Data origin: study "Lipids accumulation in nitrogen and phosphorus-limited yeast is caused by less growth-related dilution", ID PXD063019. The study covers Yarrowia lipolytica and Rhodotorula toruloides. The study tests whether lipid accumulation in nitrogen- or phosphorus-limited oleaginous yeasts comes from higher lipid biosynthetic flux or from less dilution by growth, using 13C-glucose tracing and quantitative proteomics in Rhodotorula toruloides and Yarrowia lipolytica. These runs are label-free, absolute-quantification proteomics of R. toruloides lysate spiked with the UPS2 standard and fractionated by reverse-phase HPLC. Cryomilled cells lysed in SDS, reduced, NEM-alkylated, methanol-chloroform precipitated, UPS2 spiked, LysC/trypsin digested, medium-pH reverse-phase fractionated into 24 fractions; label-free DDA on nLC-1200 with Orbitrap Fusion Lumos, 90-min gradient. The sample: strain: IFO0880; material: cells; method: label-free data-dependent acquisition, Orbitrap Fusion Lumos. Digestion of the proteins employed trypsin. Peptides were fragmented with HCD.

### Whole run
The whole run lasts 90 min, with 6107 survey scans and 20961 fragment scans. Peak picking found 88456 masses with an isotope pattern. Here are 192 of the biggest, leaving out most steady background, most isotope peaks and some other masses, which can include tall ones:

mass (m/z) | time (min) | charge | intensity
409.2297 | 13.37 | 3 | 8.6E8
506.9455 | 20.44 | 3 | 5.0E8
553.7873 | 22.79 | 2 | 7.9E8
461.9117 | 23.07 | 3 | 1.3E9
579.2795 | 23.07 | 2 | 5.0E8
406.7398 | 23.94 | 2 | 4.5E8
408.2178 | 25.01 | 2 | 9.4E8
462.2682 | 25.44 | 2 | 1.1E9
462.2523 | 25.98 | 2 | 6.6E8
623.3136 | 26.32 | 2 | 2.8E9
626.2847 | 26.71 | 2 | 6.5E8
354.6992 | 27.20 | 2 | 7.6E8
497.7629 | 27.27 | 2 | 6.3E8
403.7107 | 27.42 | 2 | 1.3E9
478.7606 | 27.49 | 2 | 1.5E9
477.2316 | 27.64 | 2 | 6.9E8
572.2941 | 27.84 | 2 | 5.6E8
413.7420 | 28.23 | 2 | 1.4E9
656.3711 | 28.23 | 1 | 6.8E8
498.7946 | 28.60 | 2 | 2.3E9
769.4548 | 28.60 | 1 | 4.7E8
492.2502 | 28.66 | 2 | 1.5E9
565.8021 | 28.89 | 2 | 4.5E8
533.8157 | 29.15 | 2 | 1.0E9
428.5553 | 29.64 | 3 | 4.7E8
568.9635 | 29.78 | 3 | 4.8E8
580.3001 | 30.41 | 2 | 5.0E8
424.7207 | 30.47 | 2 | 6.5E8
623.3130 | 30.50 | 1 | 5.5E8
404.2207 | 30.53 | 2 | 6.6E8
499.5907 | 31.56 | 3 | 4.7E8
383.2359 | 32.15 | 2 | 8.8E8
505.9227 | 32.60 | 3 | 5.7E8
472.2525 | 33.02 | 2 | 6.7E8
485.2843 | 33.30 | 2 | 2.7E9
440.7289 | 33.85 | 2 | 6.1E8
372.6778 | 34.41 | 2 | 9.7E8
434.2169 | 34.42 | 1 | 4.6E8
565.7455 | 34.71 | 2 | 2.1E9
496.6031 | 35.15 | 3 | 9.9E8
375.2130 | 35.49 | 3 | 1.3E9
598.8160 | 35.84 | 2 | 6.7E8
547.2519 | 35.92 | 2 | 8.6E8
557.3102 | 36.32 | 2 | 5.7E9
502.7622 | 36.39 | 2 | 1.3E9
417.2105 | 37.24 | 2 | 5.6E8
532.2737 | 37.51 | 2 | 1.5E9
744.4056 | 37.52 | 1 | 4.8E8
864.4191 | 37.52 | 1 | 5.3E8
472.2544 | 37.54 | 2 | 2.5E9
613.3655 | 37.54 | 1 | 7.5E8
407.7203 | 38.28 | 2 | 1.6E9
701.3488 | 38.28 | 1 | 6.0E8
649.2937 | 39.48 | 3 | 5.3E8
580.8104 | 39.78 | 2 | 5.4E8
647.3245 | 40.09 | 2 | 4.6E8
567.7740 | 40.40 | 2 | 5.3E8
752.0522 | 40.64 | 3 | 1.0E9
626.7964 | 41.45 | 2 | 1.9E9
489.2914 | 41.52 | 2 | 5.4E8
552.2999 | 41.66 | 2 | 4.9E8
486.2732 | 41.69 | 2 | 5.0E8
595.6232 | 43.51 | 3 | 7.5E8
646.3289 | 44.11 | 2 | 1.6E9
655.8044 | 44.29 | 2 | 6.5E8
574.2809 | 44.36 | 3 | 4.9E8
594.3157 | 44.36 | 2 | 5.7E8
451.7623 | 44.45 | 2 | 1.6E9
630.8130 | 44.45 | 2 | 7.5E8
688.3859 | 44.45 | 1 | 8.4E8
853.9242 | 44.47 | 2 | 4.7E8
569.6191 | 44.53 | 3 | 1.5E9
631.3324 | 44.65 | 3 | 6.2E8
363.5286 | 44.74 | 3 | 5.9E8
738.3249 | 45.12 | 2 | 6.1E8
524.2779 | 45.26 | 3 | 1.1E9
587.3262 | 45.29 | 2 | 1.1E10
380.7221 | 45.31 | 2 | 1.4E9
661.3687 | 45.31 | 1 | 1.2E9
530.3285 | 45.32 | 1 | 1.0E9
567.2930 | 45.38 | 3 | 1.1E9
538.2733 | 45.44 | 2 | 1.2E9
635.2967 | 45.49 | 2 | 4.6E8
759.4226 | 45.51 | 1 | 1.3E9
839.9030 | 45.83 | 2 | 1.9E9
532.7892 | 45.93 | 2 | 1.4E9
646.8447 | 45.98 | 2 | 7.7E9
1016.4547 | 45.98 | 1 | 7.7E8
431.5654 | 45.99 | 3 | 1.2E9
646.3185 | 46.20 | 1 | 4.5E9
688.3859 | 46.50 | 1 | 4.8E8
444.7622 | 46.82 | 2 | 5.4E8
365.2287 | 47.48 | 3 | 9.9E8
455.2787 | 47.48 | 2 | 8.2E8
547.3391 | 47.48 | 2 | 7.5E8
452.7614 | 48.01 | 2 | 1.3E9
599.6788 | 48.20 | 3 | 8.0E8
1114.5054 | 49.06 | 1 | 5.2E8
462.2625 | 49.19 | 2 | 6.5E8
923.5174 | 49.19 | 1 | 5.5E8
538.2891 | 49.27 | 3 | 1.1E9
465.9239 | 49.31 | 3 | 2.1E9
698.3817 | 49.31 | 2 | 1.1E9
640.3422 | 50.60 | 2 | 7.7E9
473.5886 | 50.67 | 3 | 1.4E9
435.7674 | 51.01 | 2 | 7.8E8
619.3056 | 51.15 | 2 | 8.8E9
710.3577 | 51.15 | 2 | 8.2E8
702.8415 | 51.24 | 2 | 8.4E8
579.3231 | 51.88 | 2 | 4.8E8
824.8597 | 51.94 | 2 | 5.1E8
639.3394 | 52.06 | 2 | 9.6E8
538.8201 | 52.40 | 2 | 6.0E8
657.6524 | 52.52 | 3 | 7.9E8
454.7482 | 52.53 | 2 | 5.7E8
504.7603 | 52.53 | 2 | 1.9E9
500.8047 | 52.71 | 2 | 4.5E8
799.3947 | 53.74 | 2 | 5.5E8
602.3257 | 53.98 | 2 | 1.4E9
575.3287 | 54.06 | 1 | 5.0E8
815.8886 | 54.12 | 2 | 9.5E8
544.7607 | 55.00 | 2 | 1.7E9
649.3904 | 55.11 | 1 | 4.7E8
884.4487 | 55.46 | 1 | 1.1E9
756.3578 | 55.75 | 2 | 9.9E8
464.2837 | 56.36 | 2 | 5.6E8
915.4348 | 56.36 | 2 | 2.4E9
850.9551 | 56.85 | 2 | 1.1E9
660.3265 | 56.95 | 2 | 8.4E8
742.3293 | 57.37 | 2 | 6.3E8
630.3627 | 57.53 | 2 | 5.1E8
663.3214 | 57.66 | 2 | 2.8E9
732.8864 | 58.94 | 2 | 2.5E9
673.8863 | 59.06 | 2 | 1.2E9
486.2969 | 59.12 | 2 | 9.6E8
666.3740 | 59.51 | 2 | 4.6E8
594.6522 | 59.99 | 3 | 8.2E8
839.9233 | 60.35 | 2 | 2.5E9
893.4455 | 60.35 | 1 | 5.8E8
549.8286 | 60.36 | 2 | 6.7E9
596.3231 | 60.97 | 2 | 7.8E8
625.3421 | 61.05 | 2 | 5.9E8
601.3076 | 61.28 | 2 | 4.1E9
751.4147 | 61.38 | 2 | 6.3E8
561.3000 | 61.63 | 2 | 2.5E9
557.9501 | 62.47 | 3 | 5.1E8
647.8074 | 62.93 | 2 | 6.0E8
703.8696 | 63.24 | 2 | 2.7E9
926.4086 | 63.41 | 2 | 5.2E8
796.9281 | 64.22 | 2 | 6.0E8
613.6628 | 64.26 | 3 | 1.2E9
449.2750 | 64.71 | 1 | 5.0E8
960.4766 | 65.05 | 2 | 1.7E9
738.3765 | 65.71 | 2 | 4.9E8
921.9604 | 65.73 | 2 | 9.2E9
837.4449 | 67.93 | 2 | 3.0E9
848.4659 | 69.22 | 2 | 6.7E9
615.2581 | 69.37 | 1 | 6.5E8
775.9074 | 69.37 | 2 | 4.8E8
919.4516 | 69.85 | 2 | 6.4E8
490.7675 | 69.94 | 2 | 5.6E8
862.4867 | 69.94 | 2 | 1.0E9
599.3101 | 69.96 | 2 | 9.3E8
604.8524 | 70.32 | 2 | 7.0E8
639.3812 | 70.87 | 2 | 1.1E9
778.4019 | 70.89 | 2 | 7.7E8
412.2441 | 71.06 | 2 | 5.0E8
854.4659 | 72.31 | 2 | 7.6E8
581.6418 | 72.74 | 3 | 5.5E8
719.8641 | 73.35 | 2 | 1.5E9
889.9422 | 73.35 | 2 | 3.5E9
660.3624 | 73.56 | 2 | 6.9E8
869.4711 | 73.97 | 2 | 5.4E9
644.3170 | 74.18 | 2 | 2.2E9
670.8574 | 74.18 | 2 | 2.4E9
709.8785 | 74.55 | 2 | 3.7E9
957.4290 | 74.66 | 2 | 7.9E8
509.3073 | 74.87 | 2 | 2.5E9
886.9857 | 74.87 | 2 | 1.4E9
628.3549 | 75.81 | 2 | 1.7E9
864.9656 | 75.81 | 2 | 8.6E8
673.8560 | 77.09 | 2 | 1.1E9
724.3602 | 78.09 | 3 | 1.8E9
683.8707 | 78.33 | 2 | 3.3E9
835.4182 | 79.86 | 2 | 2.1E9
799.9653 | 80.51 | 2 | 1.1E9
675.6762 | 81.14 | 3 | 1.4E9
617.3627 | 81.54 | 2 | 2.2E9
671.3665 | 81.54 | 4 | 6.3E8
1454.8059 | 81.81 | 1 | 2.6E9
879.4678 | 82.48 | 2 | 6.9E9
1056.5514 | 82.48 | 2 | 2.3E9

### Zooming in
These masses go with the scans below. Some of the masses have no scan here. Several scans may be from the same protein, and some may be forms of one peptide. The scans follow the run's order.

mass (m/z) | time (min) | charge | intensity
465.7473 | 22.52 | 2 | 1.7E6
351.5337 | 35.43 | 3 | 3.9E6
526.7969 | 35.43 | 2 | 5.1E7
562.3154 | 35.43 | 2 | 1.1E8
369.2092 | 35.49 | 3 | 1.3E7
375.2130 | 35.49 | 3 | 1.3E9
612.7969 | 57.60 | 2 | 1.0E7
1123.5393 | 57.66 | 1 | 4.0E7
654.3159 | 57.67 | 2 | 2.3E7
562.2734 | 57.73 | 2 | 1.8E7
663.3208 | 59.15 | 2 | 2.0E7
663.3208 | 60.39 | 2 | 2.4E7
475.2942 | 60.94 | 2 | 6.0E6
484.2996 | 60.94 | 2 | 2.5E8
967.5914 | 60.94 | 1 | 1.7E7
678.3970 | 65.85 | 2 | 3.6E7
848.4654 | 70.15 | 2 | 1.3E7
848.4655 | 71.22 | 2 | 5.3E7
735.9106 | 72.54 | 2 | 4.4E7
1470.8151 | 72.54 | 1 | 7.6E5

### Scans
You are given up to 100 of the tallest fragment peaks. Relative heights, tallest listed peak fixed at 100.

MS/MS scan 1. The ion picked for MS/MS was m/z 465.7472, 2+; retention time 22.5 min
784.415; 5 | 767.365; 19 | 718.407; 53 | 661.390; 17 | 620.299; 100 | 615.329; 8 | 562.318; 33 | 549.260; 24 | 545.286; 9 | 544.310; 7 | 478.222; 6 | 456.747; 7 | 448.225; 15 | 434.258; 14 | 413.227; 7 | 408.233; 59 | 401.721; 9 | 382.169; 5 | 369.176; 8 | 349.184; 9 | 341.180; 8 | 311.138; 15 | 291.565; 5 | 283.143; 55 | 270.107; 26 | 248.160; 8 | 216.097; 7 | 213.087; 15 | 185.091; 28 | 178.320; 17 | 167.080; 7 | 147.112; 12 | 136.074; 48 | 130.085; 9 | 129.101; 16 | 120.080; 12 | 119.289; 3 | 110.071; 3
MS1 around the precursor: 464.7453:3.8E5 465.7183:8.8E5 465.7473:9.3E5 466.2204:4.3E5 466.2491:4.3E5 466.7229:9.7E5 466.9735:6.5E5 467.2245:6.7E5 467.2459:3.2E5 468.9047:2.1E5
Peak assignments: 408.233 = y8++, 718.407 = y7, 562.318 = y5, 185.091 = a2, 270.107 = b3, 661.390 = y6, 129.101 = y1-H2O, 213.087 = b2, 434.258 = y4, 147.112 = y1, 545.286 = y5-NH3, 130.085 = y1-NH3, 248.160 = y2, 369.176 = b4, 341.180 = a4, 544.310 = y5-H2O, 216.097 = internal QS
ID: DPGVQSVTK
Confidence in the match: 0.99
Next best: none
Protein: Transaldolase (FGENESH: predicted gene_12.96, A0A0K3CNM1)

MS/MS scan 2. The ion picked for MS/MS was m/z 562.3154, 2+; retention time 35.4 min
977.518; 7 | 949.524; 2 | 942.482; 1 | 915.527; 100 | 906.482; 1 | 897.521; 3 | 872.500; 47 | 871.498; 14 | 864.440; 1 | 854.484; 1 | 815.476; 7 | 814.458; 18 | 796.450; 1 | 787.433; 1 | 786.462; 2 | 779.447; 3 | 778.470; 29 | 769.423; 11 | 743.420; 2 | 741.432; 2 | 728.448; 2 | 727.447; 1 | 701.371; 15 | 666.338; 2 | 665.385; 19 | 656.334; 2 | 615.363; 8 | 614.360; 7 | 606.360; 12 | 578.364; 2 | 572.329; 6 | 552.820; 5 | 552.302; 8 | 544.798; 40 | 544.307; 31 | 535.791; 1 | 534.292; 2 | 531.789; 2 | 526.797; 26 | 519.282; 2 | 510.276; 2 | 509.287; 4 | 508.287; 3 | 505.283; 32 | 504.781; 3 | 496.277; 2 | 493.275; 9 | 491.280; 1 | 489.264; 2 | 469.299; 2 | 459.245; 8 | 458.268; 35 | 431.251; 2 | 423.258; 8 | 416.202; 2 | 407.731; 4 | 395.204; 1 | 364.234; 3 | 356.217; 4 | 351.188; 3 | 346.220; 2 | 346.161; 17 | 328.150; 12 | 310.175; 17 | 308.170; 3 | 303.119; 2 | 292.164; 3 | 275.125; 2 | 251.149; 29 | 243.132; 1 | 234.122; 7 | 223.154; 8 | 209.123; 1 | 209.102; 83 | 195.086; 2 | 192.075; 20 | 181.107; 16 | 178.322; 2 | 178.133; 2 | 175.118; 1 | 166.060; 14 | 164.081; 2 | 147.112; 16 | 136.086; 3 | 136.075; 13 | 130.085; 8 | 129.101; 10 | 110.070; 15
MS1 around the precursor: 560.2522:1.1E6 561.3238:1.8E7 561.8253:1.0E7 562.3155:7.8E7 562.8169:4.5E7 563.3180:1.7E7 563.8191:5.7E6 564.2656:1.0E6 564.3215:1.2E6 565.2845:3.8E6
Peak assignments: 915.527 = y7, 209.102 = b2, 458.268 = y7++, 778.470 = y6, 526.797 = y8++, 665.385 = y5, 814.458 = b7, 346.161 = b3, 310.175 = y2, 147.112 = y1, 181.107 = a2, 701.371 = b6, 110.070 = immonium H, 136.075 = immonium Y, 328.150 = b3-H2O, 129.101 = y1-H2O, 493.275 = internal HLIE, 552.302 = y4, 423.258 = y3, 130.085 = y1-NH3, 459.245 = b4, 977.518 = b8, 572.329 = b5, 407.731 = b7++, 356.217 = internal LIE, 351.188 = b6++, 364.234 = internal HLI, 292.164 = y2-H2O, 897.521 = y7-H2O, 275.125 = internal HH, 786.462 = a7, 489.264 = b8++, 534.292 = y4-H2O, 949.524 = a8, 469.299 = internal LIEL, 431.251 = a4, 519.282 = internal IELY, 243.132 = internal IE, 796.450 = b7-H2O
ID: AHHLIELYK
Confidence in the match: 0.99
Next best: none
Protein: Transaldolase (FGENESH: predicted gene_12.96, A0A0K3CNM1)
Probably co-isolated: LHGSLPLQTR, 2+, precursor 561.32. Ions: 175.118 = y1, 251.149 = b2, 308.170 = b3, 395.204 = b4, 508.287 = b5, 614.360 = y5, 727.447 = y6, 871.498 = y8

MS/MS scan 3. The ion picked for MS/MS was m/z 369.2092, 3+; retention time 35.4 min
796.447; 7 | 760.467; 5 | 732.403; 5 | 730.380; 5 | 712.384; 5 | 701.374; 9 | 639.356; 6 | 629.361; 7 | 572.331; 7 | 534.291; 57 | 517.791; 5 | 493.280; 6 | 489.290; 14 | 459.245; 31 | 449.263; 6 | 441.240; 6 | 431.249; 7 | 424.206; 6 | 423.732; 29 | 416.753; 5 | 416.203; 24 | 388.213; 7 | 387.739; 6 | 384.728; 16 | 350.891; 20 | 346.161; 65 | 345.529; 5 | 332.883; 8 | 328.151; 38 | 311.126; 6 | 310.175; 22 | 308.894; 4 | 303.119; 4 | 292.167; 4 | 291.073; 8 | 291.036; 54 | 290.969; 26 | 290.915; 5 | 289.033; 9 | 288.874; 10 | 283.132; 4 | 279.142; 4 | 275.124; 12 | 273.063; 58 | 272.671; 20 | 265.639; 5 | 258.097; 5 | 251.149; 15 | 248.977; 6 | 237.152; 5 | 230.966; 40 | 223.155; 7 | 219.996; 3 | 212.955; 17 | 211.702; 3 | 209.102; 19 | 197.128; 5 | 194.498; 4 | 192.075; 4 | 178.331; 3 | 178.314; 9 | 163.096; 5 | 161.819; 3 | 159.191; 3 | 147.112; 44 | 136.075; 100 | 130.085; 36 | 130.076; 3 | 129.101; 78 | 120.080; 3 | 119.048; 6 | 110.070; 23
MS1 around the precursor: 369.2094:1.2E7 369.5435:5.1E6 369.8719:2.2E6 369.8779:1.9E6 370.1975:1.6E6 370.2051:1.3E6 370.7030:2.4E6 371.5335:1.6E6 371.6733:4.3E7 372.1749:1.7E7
Against scan 2, the neutral mass is about 18.01 Da lighter. Recurring here: scan 2's b2, b3, b4, b5, y1 and y2. Shifted by that mass, divided by the ion's charge: scan 2's b7 to 796.447, y4 to 534.291, y6 to 760.467, y7++ to 449.263, y8++ to 517.791.
Peak assignments: 136.075 = immonium Y, 129.101 = y1-H2O, 346.161 = b3, 534.291 = y4, 147.112 = y1, 328.151 = b3-H2O, 130.085 = y1-NH3, 459.245 = b4, 110.070 = immonium H, 310.175 = y2, 209.102 = b2, 251.149 = internal HL, 275.124 = internal HH, 629.361 = y5-H2O, 223.155 = internal HL-CO, 572.331 = b5, 431.249 = a4, 796.447 = b7, 449.263 = y7++, 441.240 = b4-H2O, 760.467 = y6, 345.529 = y8+++, 517.791 = y8++, 292.167 = y2-H2O
ID: AHHLIE(-18.01)LYK
Confidence in the match: 0.80
Next best: something else 0.20
Protein: Transaldolase (FGENESH: predicted gene_12.96, A0A0K3CNM1), if the peptide is right

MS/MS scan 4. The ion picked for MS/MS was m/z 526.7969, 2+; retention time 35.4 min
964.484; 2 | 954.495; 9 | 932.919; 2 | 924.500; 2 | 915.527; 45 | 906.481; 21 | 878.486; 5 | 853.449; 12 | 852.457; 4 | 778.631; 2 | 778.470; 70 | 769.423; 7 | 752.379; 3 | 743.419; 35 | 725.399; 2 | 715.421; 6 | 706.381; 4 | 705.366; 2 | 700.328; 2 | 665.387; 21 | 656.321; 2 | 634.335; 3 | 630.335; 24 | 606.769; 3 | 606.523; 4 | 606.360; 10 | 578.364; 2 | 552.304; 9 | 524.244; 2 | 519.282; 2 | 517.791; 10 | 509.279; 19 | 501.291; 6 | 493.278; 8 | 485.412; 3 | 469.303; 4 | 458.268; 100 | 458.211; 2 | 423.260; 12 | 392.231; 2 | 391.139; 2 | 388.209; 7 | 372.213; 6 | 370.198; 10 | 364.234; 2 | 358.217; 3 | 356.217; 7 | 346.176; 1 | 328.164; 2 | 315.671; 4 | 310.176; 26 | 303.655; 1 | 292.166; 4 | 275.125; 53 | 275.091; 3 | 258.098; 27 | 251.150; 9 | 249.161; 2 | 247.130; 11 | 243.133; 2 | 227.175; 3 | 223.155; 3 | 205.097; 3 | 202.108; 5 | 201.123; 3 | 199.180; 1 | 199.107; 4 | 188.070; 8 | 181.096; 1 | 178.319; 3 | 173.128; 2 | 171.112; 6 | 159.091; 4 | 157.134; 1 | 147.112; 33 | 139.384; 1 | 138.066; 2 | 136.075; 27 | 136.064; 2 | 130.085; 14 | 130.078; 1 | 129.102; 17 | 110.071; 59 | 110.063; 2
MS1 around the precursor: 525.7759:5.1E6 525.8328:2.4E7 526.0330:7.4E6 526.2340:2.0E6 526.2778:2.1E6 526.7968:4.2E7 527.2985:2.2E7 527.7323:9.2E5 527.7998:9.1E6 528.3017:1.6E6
Compared with scan 2, this peptide measures about 71.04 Da lighter. The two peak together, so the shorter may have broken off the longer in the ion source. Recurring here: that scan's y1, y2, y3, y4, y5, y6, y7 and y7++. Shifted by that mass, divided by the ion's charge: scan 2's b3 to 275.125 (b2 here), b4 to 388.209 (b3 here), b5 to 501.291 (b4 here), b6 to 630.335 (b5 here), b6++ to 315.671 (b5++ here).
Peak assignments: 458.268 = y7++, 778.470 = y6, 110.071 = immonium H, 275.125 = b2, 915.527 = y7, 743.419 = b6, 147.112 = y1, 136.075 = immonium Y, 310.176 = y2, 630.335 = b5, 665.387 = y5, 906.481 = b7, 129.102 = y1-H2O, 130.085 = y1-NH3, 423.260 = y3, 247.130 = a2, 370.198 = b3-H2O, 517.791 = prec-H2O++, 251.150 = b4++, 552.304 = y4, 493.278 = internal HLIE, 388.209 = b3, 356.217 = internal LIE, 501.291 = b4, 715.421 = a6, 372.213 = b6++, 878.486 = a7, 292.166 = y2-H2O, 469.303 = internal LIEL, 315.671 = b5++, 227.175 = internal LI, 243.133 = internal IE, 519.282 = internal IELY, 364.234 = internal HLI, 199.180 = internal LI-CO
ID: HHLIELYK
Confidence in the match: 0.99
Next best: none
Protein: Transaldolase (FGENESH: predicted gene_12.96, A0A0K3CNM1)

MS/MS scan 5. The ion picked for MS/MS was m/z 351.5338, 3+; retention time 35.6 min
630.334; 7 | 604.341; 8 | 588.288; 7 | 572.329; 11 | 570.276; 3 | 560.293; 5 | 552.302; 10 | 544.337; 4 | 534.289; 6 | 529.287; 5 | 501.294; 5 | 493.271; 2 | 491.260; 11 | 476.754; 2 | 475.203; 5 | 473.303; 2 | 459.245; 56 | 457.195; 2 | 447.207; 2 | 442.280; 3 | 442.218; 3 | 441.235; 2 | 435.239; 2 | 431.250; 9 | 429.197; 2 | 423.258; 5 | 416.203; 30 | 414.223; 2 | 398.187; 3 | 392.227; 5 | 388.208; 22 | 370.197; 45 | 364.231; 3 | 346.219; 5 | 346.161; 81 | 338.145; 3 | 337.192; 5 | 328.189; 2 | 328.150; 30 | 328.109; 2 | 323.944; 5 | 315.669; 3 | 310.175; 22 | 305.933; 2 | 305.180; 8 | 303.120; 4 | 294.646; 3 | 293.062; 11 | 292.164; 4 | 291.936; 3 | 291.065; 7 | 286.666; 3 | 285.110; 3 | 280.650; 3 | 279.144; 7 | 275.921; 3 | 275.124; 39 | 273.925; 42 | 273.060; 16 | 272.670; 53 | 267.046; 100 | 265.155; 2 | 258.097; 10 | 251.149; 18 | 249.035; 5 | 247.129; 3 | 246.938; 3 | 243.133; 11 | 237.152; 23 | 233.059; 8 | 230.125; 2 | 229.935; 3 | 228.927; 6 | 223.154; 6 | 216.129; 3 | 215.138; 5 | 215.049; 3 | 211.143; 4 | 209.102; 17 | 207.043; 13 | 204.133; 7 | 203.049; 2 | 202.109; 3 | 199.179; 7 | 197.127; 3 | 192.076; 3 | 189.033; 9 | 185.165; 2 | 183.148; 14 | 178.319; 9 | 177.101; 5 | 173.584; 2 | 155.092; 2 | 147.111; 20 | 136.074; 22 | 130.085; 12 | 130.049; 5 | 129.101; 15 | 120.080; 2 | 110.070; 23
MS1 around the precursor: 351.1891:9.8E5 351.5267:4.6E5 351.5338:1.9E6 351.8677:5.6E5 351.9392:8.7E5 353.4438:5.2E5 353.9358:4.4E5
Same neutral mass as scan 4, in a different charge state and at about the same time. Shared peaks include that scan's b4, b4++, b5, b5++, y1, y2, y3 and y4.
Peak assignments: 370.197 = b3-H2O, 275.124 = b2, 110.070 = immonium H, 136.074 = immonium Y, 388.208 = b3, 310.175 = y2, 147.111 = y1, 251.149 = b4++, 129.101 = y1-H2O, 130.085 = y1-NH3, 552.302 = y4, 630.334 = b5, 534.289 = y4-H2O, 423.258 = y3, 501.294 = b4, 292.164 = y2-H2O, 315.669 = b5++, 247.129 = a2, 364.231 = internal HLI, 493.271 = internal HLIE
ID: HHLIELYK
Confidence in the match: 0.99
Next best: none
Protein: Transaldolase (FGENESH: predicted gene_12.96, A0A0K3CNM1)

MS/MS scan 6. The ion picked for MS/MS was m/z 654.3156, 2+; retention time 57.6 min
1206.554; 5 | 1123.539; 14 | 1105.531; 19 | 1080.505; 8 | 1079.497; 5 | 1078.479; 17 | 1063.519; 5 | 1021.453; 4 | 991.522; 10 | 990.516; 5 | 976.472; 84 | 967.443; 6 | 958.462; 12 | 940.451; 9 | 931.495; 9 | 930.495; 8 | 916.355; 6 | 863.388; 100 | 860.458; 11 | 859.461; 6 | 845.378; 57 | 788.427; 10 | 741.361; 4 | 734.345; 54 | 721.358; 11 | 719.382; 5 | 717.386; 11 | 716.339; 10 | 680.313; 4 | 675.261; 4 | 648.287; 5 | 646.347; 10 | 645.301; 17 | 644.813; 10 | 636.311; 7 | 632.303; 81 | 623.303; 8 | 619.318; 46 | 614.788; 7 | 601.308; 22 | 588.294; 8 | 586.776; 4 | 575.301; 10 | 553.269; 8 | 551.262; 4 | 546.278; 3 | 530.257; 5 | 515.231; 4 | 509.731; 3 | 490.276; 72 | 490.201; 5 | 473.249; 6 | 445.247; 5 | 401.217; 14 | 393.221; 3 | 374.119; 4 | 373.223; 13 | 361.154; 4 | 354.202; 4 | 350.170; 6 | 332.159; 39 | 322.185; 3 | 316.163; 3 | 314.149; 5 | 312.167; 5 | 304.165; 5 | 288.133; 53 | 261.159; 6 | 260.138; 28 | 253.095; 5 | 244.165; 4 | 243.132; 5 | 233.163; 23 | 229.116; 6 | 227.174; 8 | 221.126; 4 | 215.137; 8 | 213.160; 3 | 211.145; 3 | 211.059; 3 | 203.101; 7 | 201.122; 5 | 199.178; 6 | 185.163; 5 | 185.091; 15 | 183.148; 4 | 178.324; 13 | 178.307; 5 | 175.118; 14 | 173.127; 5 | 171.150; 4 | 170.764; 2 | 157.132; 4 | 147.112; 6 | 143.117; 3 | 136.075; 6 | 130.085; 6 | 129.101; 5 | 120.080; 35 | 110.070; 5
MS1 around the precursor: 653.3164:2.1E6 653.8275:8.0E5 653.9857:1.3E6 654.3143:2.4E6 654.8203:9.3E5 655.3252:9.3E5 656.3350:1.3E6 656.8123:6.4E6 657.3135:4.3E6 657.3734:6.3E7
Peak assignments: 863.388 = y7, 976.472 = y8, 490.276 = y4, 845.378 = y7-H2O, 734.345 = y6, 619.318 = y5, 332.159 = b3, 120.080 = immonium F, 233.163 = internal FI-CO, 601.308 = y5-H2O, 1105.531 = y9-H2O, 185.091 = b2, 175.118 = y1, 1123.539 = y9, 958.462 = y8-H2O, 716.339 = y6-H2O, 553.269 = y9-H2O++, 215.137 = internal IE-CO, 261.159 = internal FI, 473.249 = y4-NH3, 314.149 = b3-H2O, 304.165 = a3, 243.132 = internal IE, 445.247 = b4, 374.119 = internal EDE, 393.221 = y3, 322.185 = y2, 316.163 = internal PAF
ID: T(-18.01)TFIEDEPAFR
Confidence in the match: 0.40
Next best: TT(-18.01)FIEDEPAFR 0.35; something else 0.25
Protein: Transaldolase (FGENESH: predicted gene_12.96, A0A0K3CNM1), if the peptide is right

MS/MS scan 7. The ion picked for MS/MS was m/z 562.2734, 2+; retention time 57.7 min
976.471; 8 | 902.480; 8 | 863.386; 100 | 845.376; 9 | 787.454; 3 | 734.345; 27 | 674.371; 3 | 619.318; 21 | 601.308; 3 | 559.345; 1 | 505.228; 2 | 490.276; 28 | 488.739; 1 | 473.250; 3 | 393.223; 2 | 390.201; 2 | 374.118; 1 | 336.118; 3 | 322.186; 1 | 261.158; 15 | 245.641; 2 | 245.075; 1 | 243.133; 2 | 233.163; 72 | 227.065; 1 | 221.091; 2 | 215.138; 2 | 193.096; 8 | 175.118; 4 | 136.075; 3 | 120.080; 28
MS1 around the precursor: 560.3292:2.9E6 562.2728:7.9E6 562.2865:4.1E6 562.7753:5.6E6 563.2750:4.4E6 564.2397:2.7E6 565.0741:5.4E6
Peak assignments: 863.386 = y7, 233.163 = a2, 490.276 = y4, 120.080 = immonium F, 734.345 = y6, 619.318 = y5, 261.158 = b2, 845.376 = y7-H2O, 976.471 = y8, 175.118 = y1, 473.250 = y4-NH3, 601.308 = y5-H2O, 243.133 = internal IE, 245.641 = y4++, 215.138 = internal IE-CO, 390.201 = b3, 505.228 = b4, 393.223 = y3, 322.186 = y2, 488.739 = y8++, 374.118 = internal EDE, 245.075 = internal ED, 227.065 = internal ED-H2O
ID: FIEDEPAFR
Confidence in the match: 0.99
Next best: none
Protein: Transaldolase (FGENESH: predicted gene_12.96, A0A0K3CNM1)

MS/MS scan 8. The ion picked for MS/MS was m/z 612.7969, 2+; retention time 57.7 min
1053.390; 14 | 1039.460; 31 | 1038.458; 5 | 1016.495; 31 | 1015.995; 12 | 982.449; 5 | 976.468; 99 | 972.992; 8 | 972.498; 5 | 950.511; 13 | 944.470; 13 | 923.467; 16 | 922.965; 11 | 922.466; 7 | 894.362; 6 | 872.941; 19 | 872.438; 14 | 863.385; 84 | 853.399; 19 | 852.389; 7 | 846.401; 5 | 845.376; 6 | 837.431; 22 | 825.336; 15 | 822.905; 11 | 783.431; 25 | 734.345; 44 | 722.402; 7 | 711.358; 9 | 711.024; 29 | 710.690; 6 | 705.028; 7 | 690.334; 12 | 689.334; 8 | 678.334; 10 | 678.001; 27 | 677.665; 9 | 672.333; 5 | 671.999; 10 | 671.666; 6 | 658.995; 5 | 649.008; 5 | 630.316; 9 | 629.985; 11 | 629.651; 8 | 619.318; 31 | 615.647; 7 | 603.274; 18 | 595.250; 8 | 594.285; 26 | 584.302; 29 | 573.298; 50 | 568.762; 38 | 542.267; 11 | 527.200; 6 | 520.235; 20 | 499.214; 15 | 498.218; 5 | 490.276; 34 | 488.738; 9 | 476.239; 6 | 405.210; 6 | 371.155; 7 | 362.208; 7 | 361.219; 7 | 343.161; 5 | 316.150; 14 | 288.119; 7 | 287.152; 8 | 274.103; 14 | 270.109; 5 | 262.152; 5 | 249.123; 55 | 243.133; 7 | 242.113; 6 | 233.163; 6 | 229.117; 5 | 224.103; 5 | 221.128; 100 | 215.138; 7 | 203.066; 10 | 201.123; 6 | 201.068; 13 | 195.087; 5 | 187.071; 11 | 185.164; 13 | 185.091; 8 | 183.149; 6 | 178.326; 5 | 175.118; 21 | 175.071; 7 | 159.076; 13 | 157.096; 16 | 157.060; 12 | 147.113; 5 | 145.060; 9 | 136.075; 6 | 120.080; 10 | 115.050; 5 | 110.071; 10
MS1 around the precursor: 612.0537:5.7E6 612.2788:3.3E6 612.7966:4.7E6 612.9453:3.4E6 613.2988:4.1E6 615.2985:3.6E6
Against scan 7, the neutral mass is about 101.05 Da heavier. The peaks in common include scan 7's y1, y4, y5, y6, y7, y8 and y8++. Moved by the same mass: that scan's b2 to 362.208 (b3 here).
Peak assignments: 221.128 = a2, 976.468 = y8, 863.385 = y7, 249.123 = b2, 734.345 = y6, 490.276 = y4, 619.318 = y5, 175.118 = y1, 120.080 = immonium F, 488.738 = y8++, 362.208 = b3, 845.376 = y7-H2O
ID: TFIEDEPAFR
Confidence in the match: 0.99
Next best: none
Protein: Transaldolase (FGENESH: predicted gene_12.96, A0A0K3CNM1)

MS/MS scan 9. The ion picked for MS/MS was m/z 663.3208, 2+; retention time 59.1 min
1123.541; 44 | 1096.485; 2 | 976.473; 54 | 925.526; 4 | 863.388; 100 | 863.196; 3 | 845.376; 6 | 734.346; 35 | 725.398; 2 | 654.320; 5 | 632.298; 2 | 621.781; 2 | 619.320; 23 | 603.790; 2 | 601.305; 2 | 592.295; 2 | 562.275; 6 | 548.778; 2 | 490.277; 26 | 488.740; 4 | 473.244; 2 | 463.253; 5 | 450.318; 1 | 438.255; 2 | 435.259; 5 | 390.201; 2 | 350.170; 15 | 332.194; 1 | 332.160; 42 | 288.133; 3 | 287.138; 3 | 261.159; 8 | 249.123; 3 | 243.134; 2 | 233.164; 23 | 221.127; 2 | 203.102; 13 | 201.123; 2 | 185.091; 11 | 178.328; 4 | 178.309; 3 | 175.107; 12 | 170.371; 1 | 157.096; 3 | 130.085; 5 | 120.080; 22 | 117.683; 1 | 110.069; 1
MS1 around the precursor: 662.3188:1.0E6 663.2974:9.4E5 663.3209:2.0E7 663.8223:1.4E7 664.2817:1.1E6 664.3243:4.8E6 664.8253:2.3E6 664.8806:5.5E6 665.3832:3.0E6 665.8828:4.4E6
Relative to scan 8, this peptide measures about 101.05 Da heavier. Shared peaks include that scan's y4, y5, y6, y7, y8 and y8++. Shifted by that mass: that scan's b2 to 350.170 (b3 here), b3 to 463.253 (b4 here).
Peak assignments: 863.388 = y7, 976.473 = y8, 1123.541 = y9, 332.160 = b3-H2O, 734.346 = y6, 490.277 = y4, 619.320 = y5, 233.164 = internal FI-CO, 120.080 = immonium F, 350.170 = b3, 203.102 = b2, 175.107 = a2, 185.091 = b2-H2O, 261.159 = internal FI, 845.376 = y7-H2O, 562.275 = y9++, 435.259 = a4, 463.253 = b4, 654.320 = prec-H2O++, 488.740 = y8++, 249.123 = internal TF, 603.790 = y10-H2O++, 592.295 = b5, 221.127 = internal TF-CO, 243.134 = internal IE, 390.201 = internal FIE, 601.305 = y5-H2O
ID: TTFIEDEPAFR
Confidence in the match: 0.99
Next best: none
Protein: Transaldolase (FGENESH: predicted gene_12.96, A0A0K3CNM1)

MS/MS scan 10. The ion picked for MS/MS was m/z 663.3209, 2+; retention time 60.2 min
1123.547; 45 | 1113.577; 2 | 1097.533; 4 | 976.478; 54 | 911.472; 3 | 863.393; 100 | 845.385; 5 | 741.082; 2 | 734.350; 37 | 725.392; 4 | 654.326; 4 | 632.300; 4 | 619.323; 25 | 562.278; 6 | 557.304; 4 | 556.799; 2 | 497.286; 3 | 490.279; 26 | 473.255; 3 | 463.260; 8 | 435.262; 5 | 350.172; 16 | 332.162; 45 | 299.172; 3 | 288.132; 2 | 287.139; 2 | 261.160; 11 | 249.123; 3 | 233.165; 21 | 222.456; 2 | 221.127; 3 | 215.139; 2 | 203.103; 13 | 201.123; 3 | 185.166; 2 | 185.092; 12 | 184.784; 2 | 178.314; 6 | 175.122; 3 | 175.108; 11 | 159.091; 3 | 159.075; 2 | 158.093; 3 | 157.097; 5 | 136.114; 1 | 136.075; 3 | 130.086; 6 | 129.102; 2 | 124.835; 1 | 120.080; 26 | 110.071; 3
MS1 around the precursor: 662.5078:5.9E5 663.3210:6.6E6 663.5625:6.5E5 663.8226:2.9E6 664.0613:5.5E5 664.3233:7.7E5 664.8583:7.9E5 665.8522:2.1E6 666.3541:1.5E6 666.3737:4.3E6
Same precursor as scan 9. The peaks in common include that scan's b4, y4, y5, y6, y7, y8, y9 and y9++.
Peak assignments: 863.393 = y7, 976.478 = y8, 332.162 = b3-H2O, 1123.547 = y9, 734.350 = y6, 120.080 = immonium F, 490.279 = y4, 619.323 = y5, 233.165 = internal FI-CO, 350.172 = b3, 203.103 = b2, 185.092 = b2-H2O, 261.160 = internal FI, 175.108 = a2, 463.260 = b4, 562.278 = y9++, 845.385 = y7-H2O, 435.262 = a4, 654.326 = prec-H2O++, 175.122 = y1, 249.123 = internal TF, 221.127 = internal TF-CO, 473.255 = y4-NH3, 158.093 = y1-NH3
ID: TTFIEDEPAFR
Confidence in the match: 0.99
Next best: none
Protein: Transaldolase (FGENESH: predicted gene_12.96, A0A0K3CNM1)

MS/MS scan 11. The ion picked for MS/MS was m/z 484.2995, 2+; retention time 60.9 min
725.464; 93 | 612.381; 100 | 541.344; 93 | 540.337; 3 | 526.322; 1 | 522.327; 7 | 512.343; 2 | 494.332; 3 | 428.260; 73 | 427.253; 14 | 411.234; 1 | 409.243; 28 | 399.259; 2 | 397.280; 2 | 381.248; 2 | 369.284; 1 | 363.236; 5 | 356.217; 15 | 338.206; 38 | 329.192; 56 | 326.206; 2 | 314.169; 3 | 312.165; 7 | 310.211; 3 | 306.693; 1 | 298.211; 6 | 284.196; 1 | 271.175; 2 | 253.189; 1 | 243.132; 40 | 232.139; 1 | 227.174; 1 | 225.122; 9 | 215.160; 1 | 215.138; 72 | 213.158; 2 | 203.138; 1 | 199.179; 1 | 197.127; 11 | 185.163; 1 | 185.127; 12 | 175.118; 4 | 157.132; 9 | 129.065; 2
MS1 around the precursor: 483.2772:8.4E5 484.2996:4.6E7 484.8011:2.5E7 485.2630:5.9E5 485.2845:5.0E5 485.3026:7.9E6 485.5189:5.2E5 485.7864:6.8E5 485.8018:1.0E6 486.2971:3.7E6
Peak assignments: 612.381 = y6, 541.344 = y5, 725.464 = y7, 428.260 = y4, 215.138 = a2, 329.192 = y3, 243.132 = b2, 338.206 = b3-H2O, 409.243 = b4-H2O, 356.217 = b3, 427.253 = b4, 185.127 = internal LA, 197.127 = internal VP, 225.122 = b2-H2O, 157.132 = internal LA-CO, 312.165 = y3-NH3, 522.327 = b5-H2O, 298.211 = internal ILA, 363.236 = y7++, 175.118 = y1, 310.211 = internal IVP, 540.337 = b5, 271.175 = y5++, 213.158 = internal IV, 381.248 = internal AIVP, 399.259 = a4, 512.343 = a5, 397.280 = internal LAIV, 227.174 = internal IL, 185.163 = internal IV-CO, 199.179 = internal IL-CO, 411.234 = y4-NH3, 232.139 = y2, 284.196 = internal AIV, 306.693 = y6++
ID: EILAIVPGR
Confidence in the match: 0.99
Next best: none
Protein: Transaldolase (FGENESH: predicted gene_12.96, A0A0K3CNM1)

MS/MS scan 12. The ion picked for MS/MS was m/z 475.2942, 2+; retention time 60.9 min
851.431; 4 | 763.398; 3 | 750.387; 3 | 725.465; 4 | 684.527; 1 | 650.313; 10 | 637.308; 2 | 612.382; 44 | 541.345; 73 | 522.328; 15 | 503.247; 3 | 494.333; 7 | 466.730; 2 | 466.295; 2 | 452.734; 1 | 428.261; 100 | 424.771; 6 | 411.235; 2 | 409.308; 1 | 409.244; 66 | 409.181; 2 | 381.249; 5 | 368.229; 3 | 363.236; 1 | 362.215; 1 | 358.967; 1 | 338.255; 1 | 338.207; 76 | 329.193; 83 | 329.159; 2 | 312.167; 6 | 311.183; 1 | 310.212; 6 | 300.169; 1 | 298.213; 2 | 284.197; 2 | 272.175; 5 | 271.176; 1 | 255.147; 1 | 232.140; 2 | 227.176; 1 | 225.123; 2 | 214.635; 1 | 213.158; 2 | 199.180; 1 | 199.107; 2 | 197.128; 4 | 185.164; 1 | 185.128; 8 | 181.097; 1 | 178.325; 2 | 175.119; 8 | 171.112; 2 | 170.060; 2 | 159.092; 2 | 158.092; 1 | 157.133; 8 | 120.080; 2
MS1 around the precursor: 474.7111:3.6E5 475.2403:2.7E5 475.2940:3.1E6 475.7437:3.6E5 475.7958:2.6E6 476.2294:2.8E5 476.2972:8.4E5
Relative to scan 11, the neutral mass is about 18.01 Da lighter. Recurring here: that scan's y2, y3, y4, y5, y5++, y6, y7 and y7++. Shifted by that mass: that scan's b2 to 225.123, b3 to 338.207, b4 to 409.244, b5 to 522.328.
Peak assignments: 428.261 = y4, 329.193 = y3, 338.207 = b3, 541.345 = y5, 409.244 = b4, 612.382 = y6, 522.328 = b5, 175.119 = y1, 157.133 = internal LA-CO, 185.128 = internal LA, 494.333 = a5, 310.212 = a3, 312.167 = y3-NH3, 381.249 = a4, 725.465 = y7, 197.128 = a2, 298.213 = internal ILA, 213.158 = internal IV, 411.235 = y4-NH3, 284.197 = internal AIV, 232.140 = y2, 225.123 = b2, 311.183 = y3-H2O, 185.164 = internal IV-CO, 158.092 = y1-NH3, 271.176 = y5++, 199.180 = internal IL-CO, 363.236 = y7++, 214.635 = y4++, 227.176 = internal IL
ID: (-18.01)-EILAIVPGR
Confidence in the match: 0.75
Next best: something else 0.25
Protein: Transaldolase (FGENESH: predicted gene_12.96, A0A0K3CNM1), if the peptide is right

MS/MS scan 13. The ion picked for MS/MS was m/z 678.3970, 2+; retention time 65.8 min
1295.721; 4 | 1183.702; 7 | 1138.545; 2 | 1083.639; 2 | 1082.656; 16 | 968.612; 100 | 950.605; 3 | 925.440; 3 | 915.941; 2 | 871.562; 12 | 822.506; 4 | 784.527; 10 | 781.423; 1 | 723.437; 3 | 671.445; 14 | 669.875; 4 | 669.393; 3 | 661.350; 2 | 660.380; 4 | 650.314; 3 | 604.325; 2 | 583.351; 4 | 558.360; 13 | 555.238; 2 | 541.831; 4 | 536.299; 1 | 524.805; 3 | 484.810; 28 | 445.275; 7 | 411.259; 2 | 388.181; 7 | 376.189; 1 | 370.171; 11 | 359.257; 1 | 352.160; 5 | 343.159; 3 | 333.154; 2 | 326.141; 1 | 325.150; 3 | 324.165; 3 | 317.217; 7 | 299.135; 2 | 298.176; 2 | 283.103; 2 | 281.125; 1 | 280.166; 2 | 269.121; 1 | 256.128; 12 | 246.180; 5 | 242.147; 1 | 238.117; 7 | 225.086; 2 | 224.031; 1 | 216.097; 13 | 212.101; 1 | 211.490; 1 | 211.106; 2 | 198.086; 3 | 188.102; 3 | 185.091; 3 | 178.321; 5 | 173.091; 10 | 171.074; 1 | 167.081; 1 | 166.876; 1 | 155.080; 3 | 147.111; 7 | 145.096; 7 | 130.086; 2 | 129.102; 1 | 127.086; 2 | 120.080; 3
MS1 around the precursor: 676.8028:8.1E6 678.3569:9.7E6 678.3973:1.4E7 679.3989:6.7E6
Peak assignments: 968.612 = y9, 484.810 = y9++, 1082.656 = y10, 671.445 = y6, 216.097 = internal TN, 558.360 = y5, 871.562 = y8, 256.128 = b3-H2O, 370.171 = b4-H2O, 173.091 = b2, 784.527 = y7, 1183.702 = y11, 445.275 = y4, 317.217 = y3, 147.111 = y1, 388.181 = b4, 145.096 = a2, 246.180 = y2, 583.351 = y11-H2O++, 541.831 = y10++, 185.091 = internal PS, 198.086 = internal TN-H2O, 669.393 = prec-H2O++, 950.605 = y9-H2O, 155.080 = b2-H2O, 188.102 = internal TN-CO, 130.086 = y1-NH3, 299.135 = internal NPS, 555.238 = b6-NH3, 411.259 = internal PSLI, 298.176 = internal PSL, 280.166 = internal PSL-H2O, 167.081 = internal PS-H2O, 212.101 = internal NP, 281.125 = internal NPS-H2O, 129.102 = y1-H2O
ID: ATTNPSLILQAVK
Confidence in the match: 0.99
Next best: none
Protein: Transaldolase (FGENESH: predicted gene_12.96, A0A0K3CNM1)

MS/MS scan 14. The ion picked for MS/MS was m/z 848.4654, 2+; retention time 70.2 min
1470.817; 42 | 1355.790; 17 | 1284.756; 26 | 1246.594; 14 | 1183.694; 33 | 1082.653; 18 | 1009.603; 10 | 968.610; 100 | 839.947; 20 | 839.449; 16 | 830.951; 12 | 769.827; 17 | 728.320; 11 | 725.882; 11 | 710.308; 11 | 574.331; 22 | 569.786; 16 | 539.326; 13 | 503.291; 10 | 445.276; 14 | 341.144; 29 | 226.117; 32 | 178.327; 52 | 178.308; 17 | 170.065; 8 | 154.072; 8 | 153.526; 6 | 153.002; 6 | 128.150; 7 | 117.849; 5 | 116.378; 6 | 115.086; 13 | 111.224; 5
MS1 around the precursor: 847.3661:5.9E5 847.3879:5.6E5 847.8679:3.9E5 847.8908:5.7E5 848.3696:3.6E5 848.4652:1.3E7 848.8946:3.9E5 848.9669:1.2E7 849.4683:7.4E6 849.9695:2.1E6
Against scan 13, the neutral mass is about 340.14 Da heavier. Shared peaks include scan 13's y4, y9, y10 and y11. Moved by the same mass: that scan's b4 to 728.320 (b7 here).
Peak assignments: 968.610 = y9, 1470.817 = y14, 1183.694 = y11, 226.117 = b2, 341.144 = b3, 1284.756 = y12, 839.947 = prec-NH3++, 1082.653 = y10, 1355.790 = y13, 839.449 = prec-H2O++, 445.276 = y4, 728.320 = b7, 710.308 = b7-H2O
ID: PQDATTNPSLILQAVK
Confidence in the match: 0.90
Next best: none
Protein: Transaldolase (FGENESH: predicted gene_12.96, A0A0K3CNM1)

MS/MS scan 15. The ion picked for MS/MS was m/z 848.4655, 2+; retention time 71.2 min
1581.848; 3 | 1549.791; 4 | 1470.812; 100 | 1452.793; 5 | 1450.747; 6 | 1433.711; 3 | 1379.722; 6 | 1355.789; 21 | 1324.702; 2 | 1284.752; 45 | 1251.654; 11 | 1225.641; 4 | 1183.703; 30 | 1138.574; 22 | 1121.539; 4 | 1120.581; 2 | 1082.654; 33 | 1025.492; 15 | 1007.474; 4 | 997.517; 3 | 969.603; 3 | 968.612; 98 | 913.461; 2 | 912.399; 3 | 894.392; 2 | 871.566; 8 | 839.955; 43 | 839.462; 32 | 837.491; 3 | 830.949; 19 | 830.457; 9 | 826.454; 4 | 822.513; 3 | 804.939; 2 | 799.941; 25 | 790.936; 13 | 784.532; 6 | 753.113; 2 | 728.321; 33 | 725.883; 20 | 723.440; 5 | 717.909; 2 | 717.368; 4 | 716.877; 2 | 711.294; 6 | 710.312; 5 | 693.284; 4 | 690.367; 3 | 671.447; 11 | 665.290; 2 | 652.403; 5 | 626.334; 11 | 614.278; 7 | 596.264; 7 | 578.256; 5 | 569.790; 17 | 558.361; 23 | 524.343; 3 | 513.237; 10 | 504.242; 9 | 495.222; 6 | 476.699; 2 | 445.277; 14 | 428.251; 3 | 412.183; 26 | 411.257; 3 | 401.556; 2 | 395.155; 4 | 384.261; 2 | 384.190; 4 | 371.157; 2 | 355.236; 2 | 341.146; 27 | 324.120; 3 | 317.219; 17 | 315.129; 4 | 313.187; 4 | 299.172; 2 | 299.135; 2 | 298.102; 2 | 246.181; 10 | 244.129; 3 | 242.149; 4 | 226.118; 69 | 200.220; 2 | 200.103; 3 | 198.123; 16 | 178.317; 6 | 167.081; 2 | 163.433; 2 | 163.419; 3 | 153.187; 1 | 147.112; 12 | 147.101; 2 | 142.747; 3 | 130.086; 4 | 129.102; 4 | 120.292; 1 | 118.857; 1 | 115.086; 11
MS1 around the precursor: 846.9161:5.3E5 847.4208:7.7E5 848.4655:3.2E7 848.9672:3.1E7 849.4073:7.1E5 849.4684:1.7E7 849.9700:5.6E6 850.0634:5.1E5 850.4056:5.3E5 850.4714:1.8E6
Same precursor as scan 14. Shared peaks include that scan's b7, y4, y9, y10, y11, y12, y13 and y14.
Peak assignments: 1470.812 = y14, 968.612 = y9, 226.118 = b2, 1284.752 = y12, 839.955 = prec-NH3++, 1082.654 = y10, 728.321 = b7, 839.462 = prec-H2O++, 1183.703 = y11, 341.146 = b3, 412.183 = b4, 799.941 = y15++, 558.361 = y5, 1138.574 = b11, 1355.789 = y13, 317.219 = y3, 198.123 = a2, 1025.492 = b10, 445.277 = y4, 790.936 = y15-H2O++, 147.112 = y1, 1251.654 = b12, 671.447 = y6, 246.181 = y2, 871.566 = y8, 614.278 = b6, 596.264 = b6-H2O, 711.294 = b7-NH3, 784.532 = y7, 1379.722 = b13, 495.222 = b5-H2O, 1450.747 = b14, 652.403 = internal PSLILQ, 1452.793 = y14-H2O, 710.312 = b7-H2O, 395.155 = b4-NH3, 313.187 = internal LQA, 1007.474 = b10-H2O, 242.149 = internal LQ, 129.102 = y1-H2O, 315.129 = internal QDA, 1121.539 = b11-NH3, 384.190 = a4, 130.086 = y1-NH3, 1581.848 = y15-NH3, 324.120 = b3-NH3, 912.399 = b9, 200.103 = internal QA, 524.343 = internal PSLIL, 428.251 = y4-NH3, 411.257 = internal PSLI, 894.392 = b9-H2O, 299.172 = internal QAV, 355.236 = internal ILQ, 299.135 = internal NPS
ID: PQDATTNPSLILQAVK
Confidence in the match: 0.99
Next best: none
Protein: Transaldolase (FGENESH: predicted gene_12.96, A0A0K3CNM1)

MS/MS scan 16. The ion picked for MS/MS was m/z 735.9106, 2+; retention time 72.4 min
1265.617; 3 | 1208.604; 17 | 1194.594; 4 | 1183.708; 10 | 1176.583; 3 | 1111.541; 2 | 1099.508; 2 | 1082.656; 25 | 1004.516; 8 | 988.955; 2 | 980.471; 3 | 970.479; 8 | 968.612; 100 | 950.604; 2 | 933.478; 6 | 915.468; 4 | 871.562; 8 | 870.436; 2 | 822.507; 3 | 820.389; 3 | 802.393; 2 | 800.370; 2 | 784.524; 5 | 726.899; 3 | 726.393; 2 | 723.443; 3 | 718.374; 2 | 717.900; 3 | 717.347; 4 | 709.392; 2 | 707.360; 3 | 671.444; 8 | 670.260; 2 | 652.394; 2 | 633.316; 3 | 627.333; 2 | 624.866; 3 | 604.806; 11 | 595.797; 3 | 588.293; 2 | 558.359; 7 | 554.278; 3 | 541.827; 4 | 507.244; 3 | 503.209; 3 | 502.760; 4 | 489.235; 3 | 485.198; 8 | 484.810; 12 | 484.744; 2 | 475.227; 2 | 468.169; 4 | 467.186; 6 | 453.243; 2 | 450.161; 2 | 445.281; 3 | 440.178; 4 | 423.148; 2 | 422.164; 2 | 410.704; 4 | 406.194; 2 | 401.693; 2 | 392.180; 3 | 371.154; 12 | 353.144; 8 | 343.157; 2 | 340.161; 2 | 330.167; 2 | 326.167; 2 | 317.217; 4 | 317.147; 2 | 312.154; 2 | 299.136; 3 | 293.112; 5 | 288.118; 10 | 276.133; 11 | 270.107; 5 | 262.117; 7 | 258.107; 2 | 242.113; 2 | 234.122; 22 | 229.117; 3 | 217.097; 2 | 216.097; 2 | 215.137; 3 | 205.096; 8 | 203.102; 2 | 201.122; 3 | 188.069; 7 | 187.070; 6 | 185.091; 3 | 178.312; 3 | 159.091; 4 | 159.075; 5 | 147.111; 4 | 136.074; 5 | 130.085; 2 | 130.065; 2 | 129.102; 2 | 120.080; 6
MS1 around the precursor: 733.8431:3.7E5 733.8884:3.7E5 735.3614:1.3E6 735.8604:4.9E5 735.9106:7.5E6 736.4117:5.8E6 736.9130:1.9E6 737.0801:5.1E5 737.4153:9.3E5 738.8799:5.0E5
Compared with scan 13, the neutral mass is about 115.03 Da heavier. Shared peaks include scan 13's y6, y7, y8, y9, y9++, y10, y10++ and y11. Moved by the same mass: that scan's b2 to 288.118 (b3 here), b4 to 503.209 (b5 here).
Peak assignments: 968.612 = y9, 1082.656 = y10, 1208.604 = b12-NH3, 484.810 = y9++, 371.154 = b4-H2O, 288.118 = b3, 1183.708 = y11, 871.562 = y8, 671.444 = y6, 485.198 = b5-H2O, 558.359 = y5, 187.070 = b2, 270.107 = b3-H2O, 784.524 = y7, 159.075 = a2, 147.111 = y1, 541.827 = y10++, 317.217 = y3, 503.209 = b5, 185.091 = internal PS, 726.899 = prec-H2O++, 201.122 = internal SL, 445.281 = y4, 299.136 = internal NPS, 203.102 = internal TT, 317.147 = internal TTN, 216.097 = internal TN, 130.085 = y1-NH3, 950.604 = y9-H2O, 670.260 = b7-NH3, 800.370 = b8, 129.102 = y1-H2O
ID: DATTNPSLILQAVK
Confidence in the match: 0.99
Next best: none
Protein: Transaldolase (FGENESH: predicted gene_12.96, A0A0K3CNM1)

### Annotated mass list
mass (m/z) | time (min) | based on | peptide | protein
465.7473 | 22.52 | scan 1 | DPGVQSVTK | Transaldolase (A0A0K3CNM1)
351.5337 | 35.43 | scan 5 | HHLIELYK | Transaldolase (A0A0K3CNM1)
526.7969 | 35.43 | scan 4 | HHLIELYK | Transaldolase (A0A0K3CNM1)
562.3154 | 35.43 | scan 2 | AHHLIELYK | Transaldolase (A0A0K3CNM1)
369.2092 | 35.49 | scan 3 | AHHLIE(-18.01)LYK (uncertain) | Transaldolase (A0A0K3CNM1), if the peptide is right
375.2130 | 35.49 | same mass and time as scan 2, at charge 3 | AHHLIELYK | Transaldolase (A0A0K3CNM1)
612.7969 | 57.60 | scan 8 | TFIEDEPAFR | Transaldolase (A0A0K3CNM1)
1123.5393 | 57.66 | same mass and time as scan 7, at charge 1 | FIEDEPAFR | Transaldolase (A0A0K3CNM1)
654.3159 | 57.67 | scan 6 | T(-18.01)TFIEDEPAFR (only a guess) | Transaldolase (A0A0K3CNM1), if the peptide is right
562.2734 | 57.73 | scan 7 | FIEDEPAFR | Transaldolase (A0A0K3CNM1)
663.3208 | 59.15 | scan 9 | TTFIEDEPAFR | Transaldolase (A0A0K3CNM1)
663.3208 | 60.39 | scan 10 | TTFIEDEPAFR | Transaldolase (A0A0K3CNM1)
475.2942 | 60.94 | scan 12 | (-18.01)-EILAIVPGR (uncertain) | Transaldolase (A0A0K3CNM1), if the peptide is right
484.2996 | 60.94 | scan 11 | EILAIVPGR | Transaldolase (A0A0K3CNM1)
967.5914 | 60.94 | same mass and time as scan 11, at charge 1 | EILAIVPGR | Transaldolase (A0A0K3CNM1)
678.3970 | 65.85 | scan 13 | ATTNPSLILQAVK | Transaldolase (A0A0K3CNM1)
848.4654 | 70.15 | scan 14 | PQDATTNPSLILQAVK | Transaldolase (A0A0K3CNM1)
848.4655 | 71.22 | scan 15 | PQDATTNPSLILQAVK | Transaldolase (A0A0K3CNM1)
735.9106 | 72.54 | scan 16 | DATTNPSLILQAVK | Transaldolase (A0A0K3CNM1)
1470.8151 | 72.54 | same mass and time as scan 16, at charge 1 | DATTNPSLILQAVK | Transaldolase (A0A0K3CNM1)

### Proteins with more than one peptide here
- Scans 1, 2, 4, 5, 7, 8, 9, 10, 11, 13, 14, 15 and 16: 10 peptides of Transaldolase (FGENESH: predicted gene_12.96, A0A0K3CNM1). These scans cover residues 1051-1066, 1106-1114, 1134-1142, 1222-1230 and 1299-1309 of its 1345 residues. Scans 3, 6 and 12 may belong here too.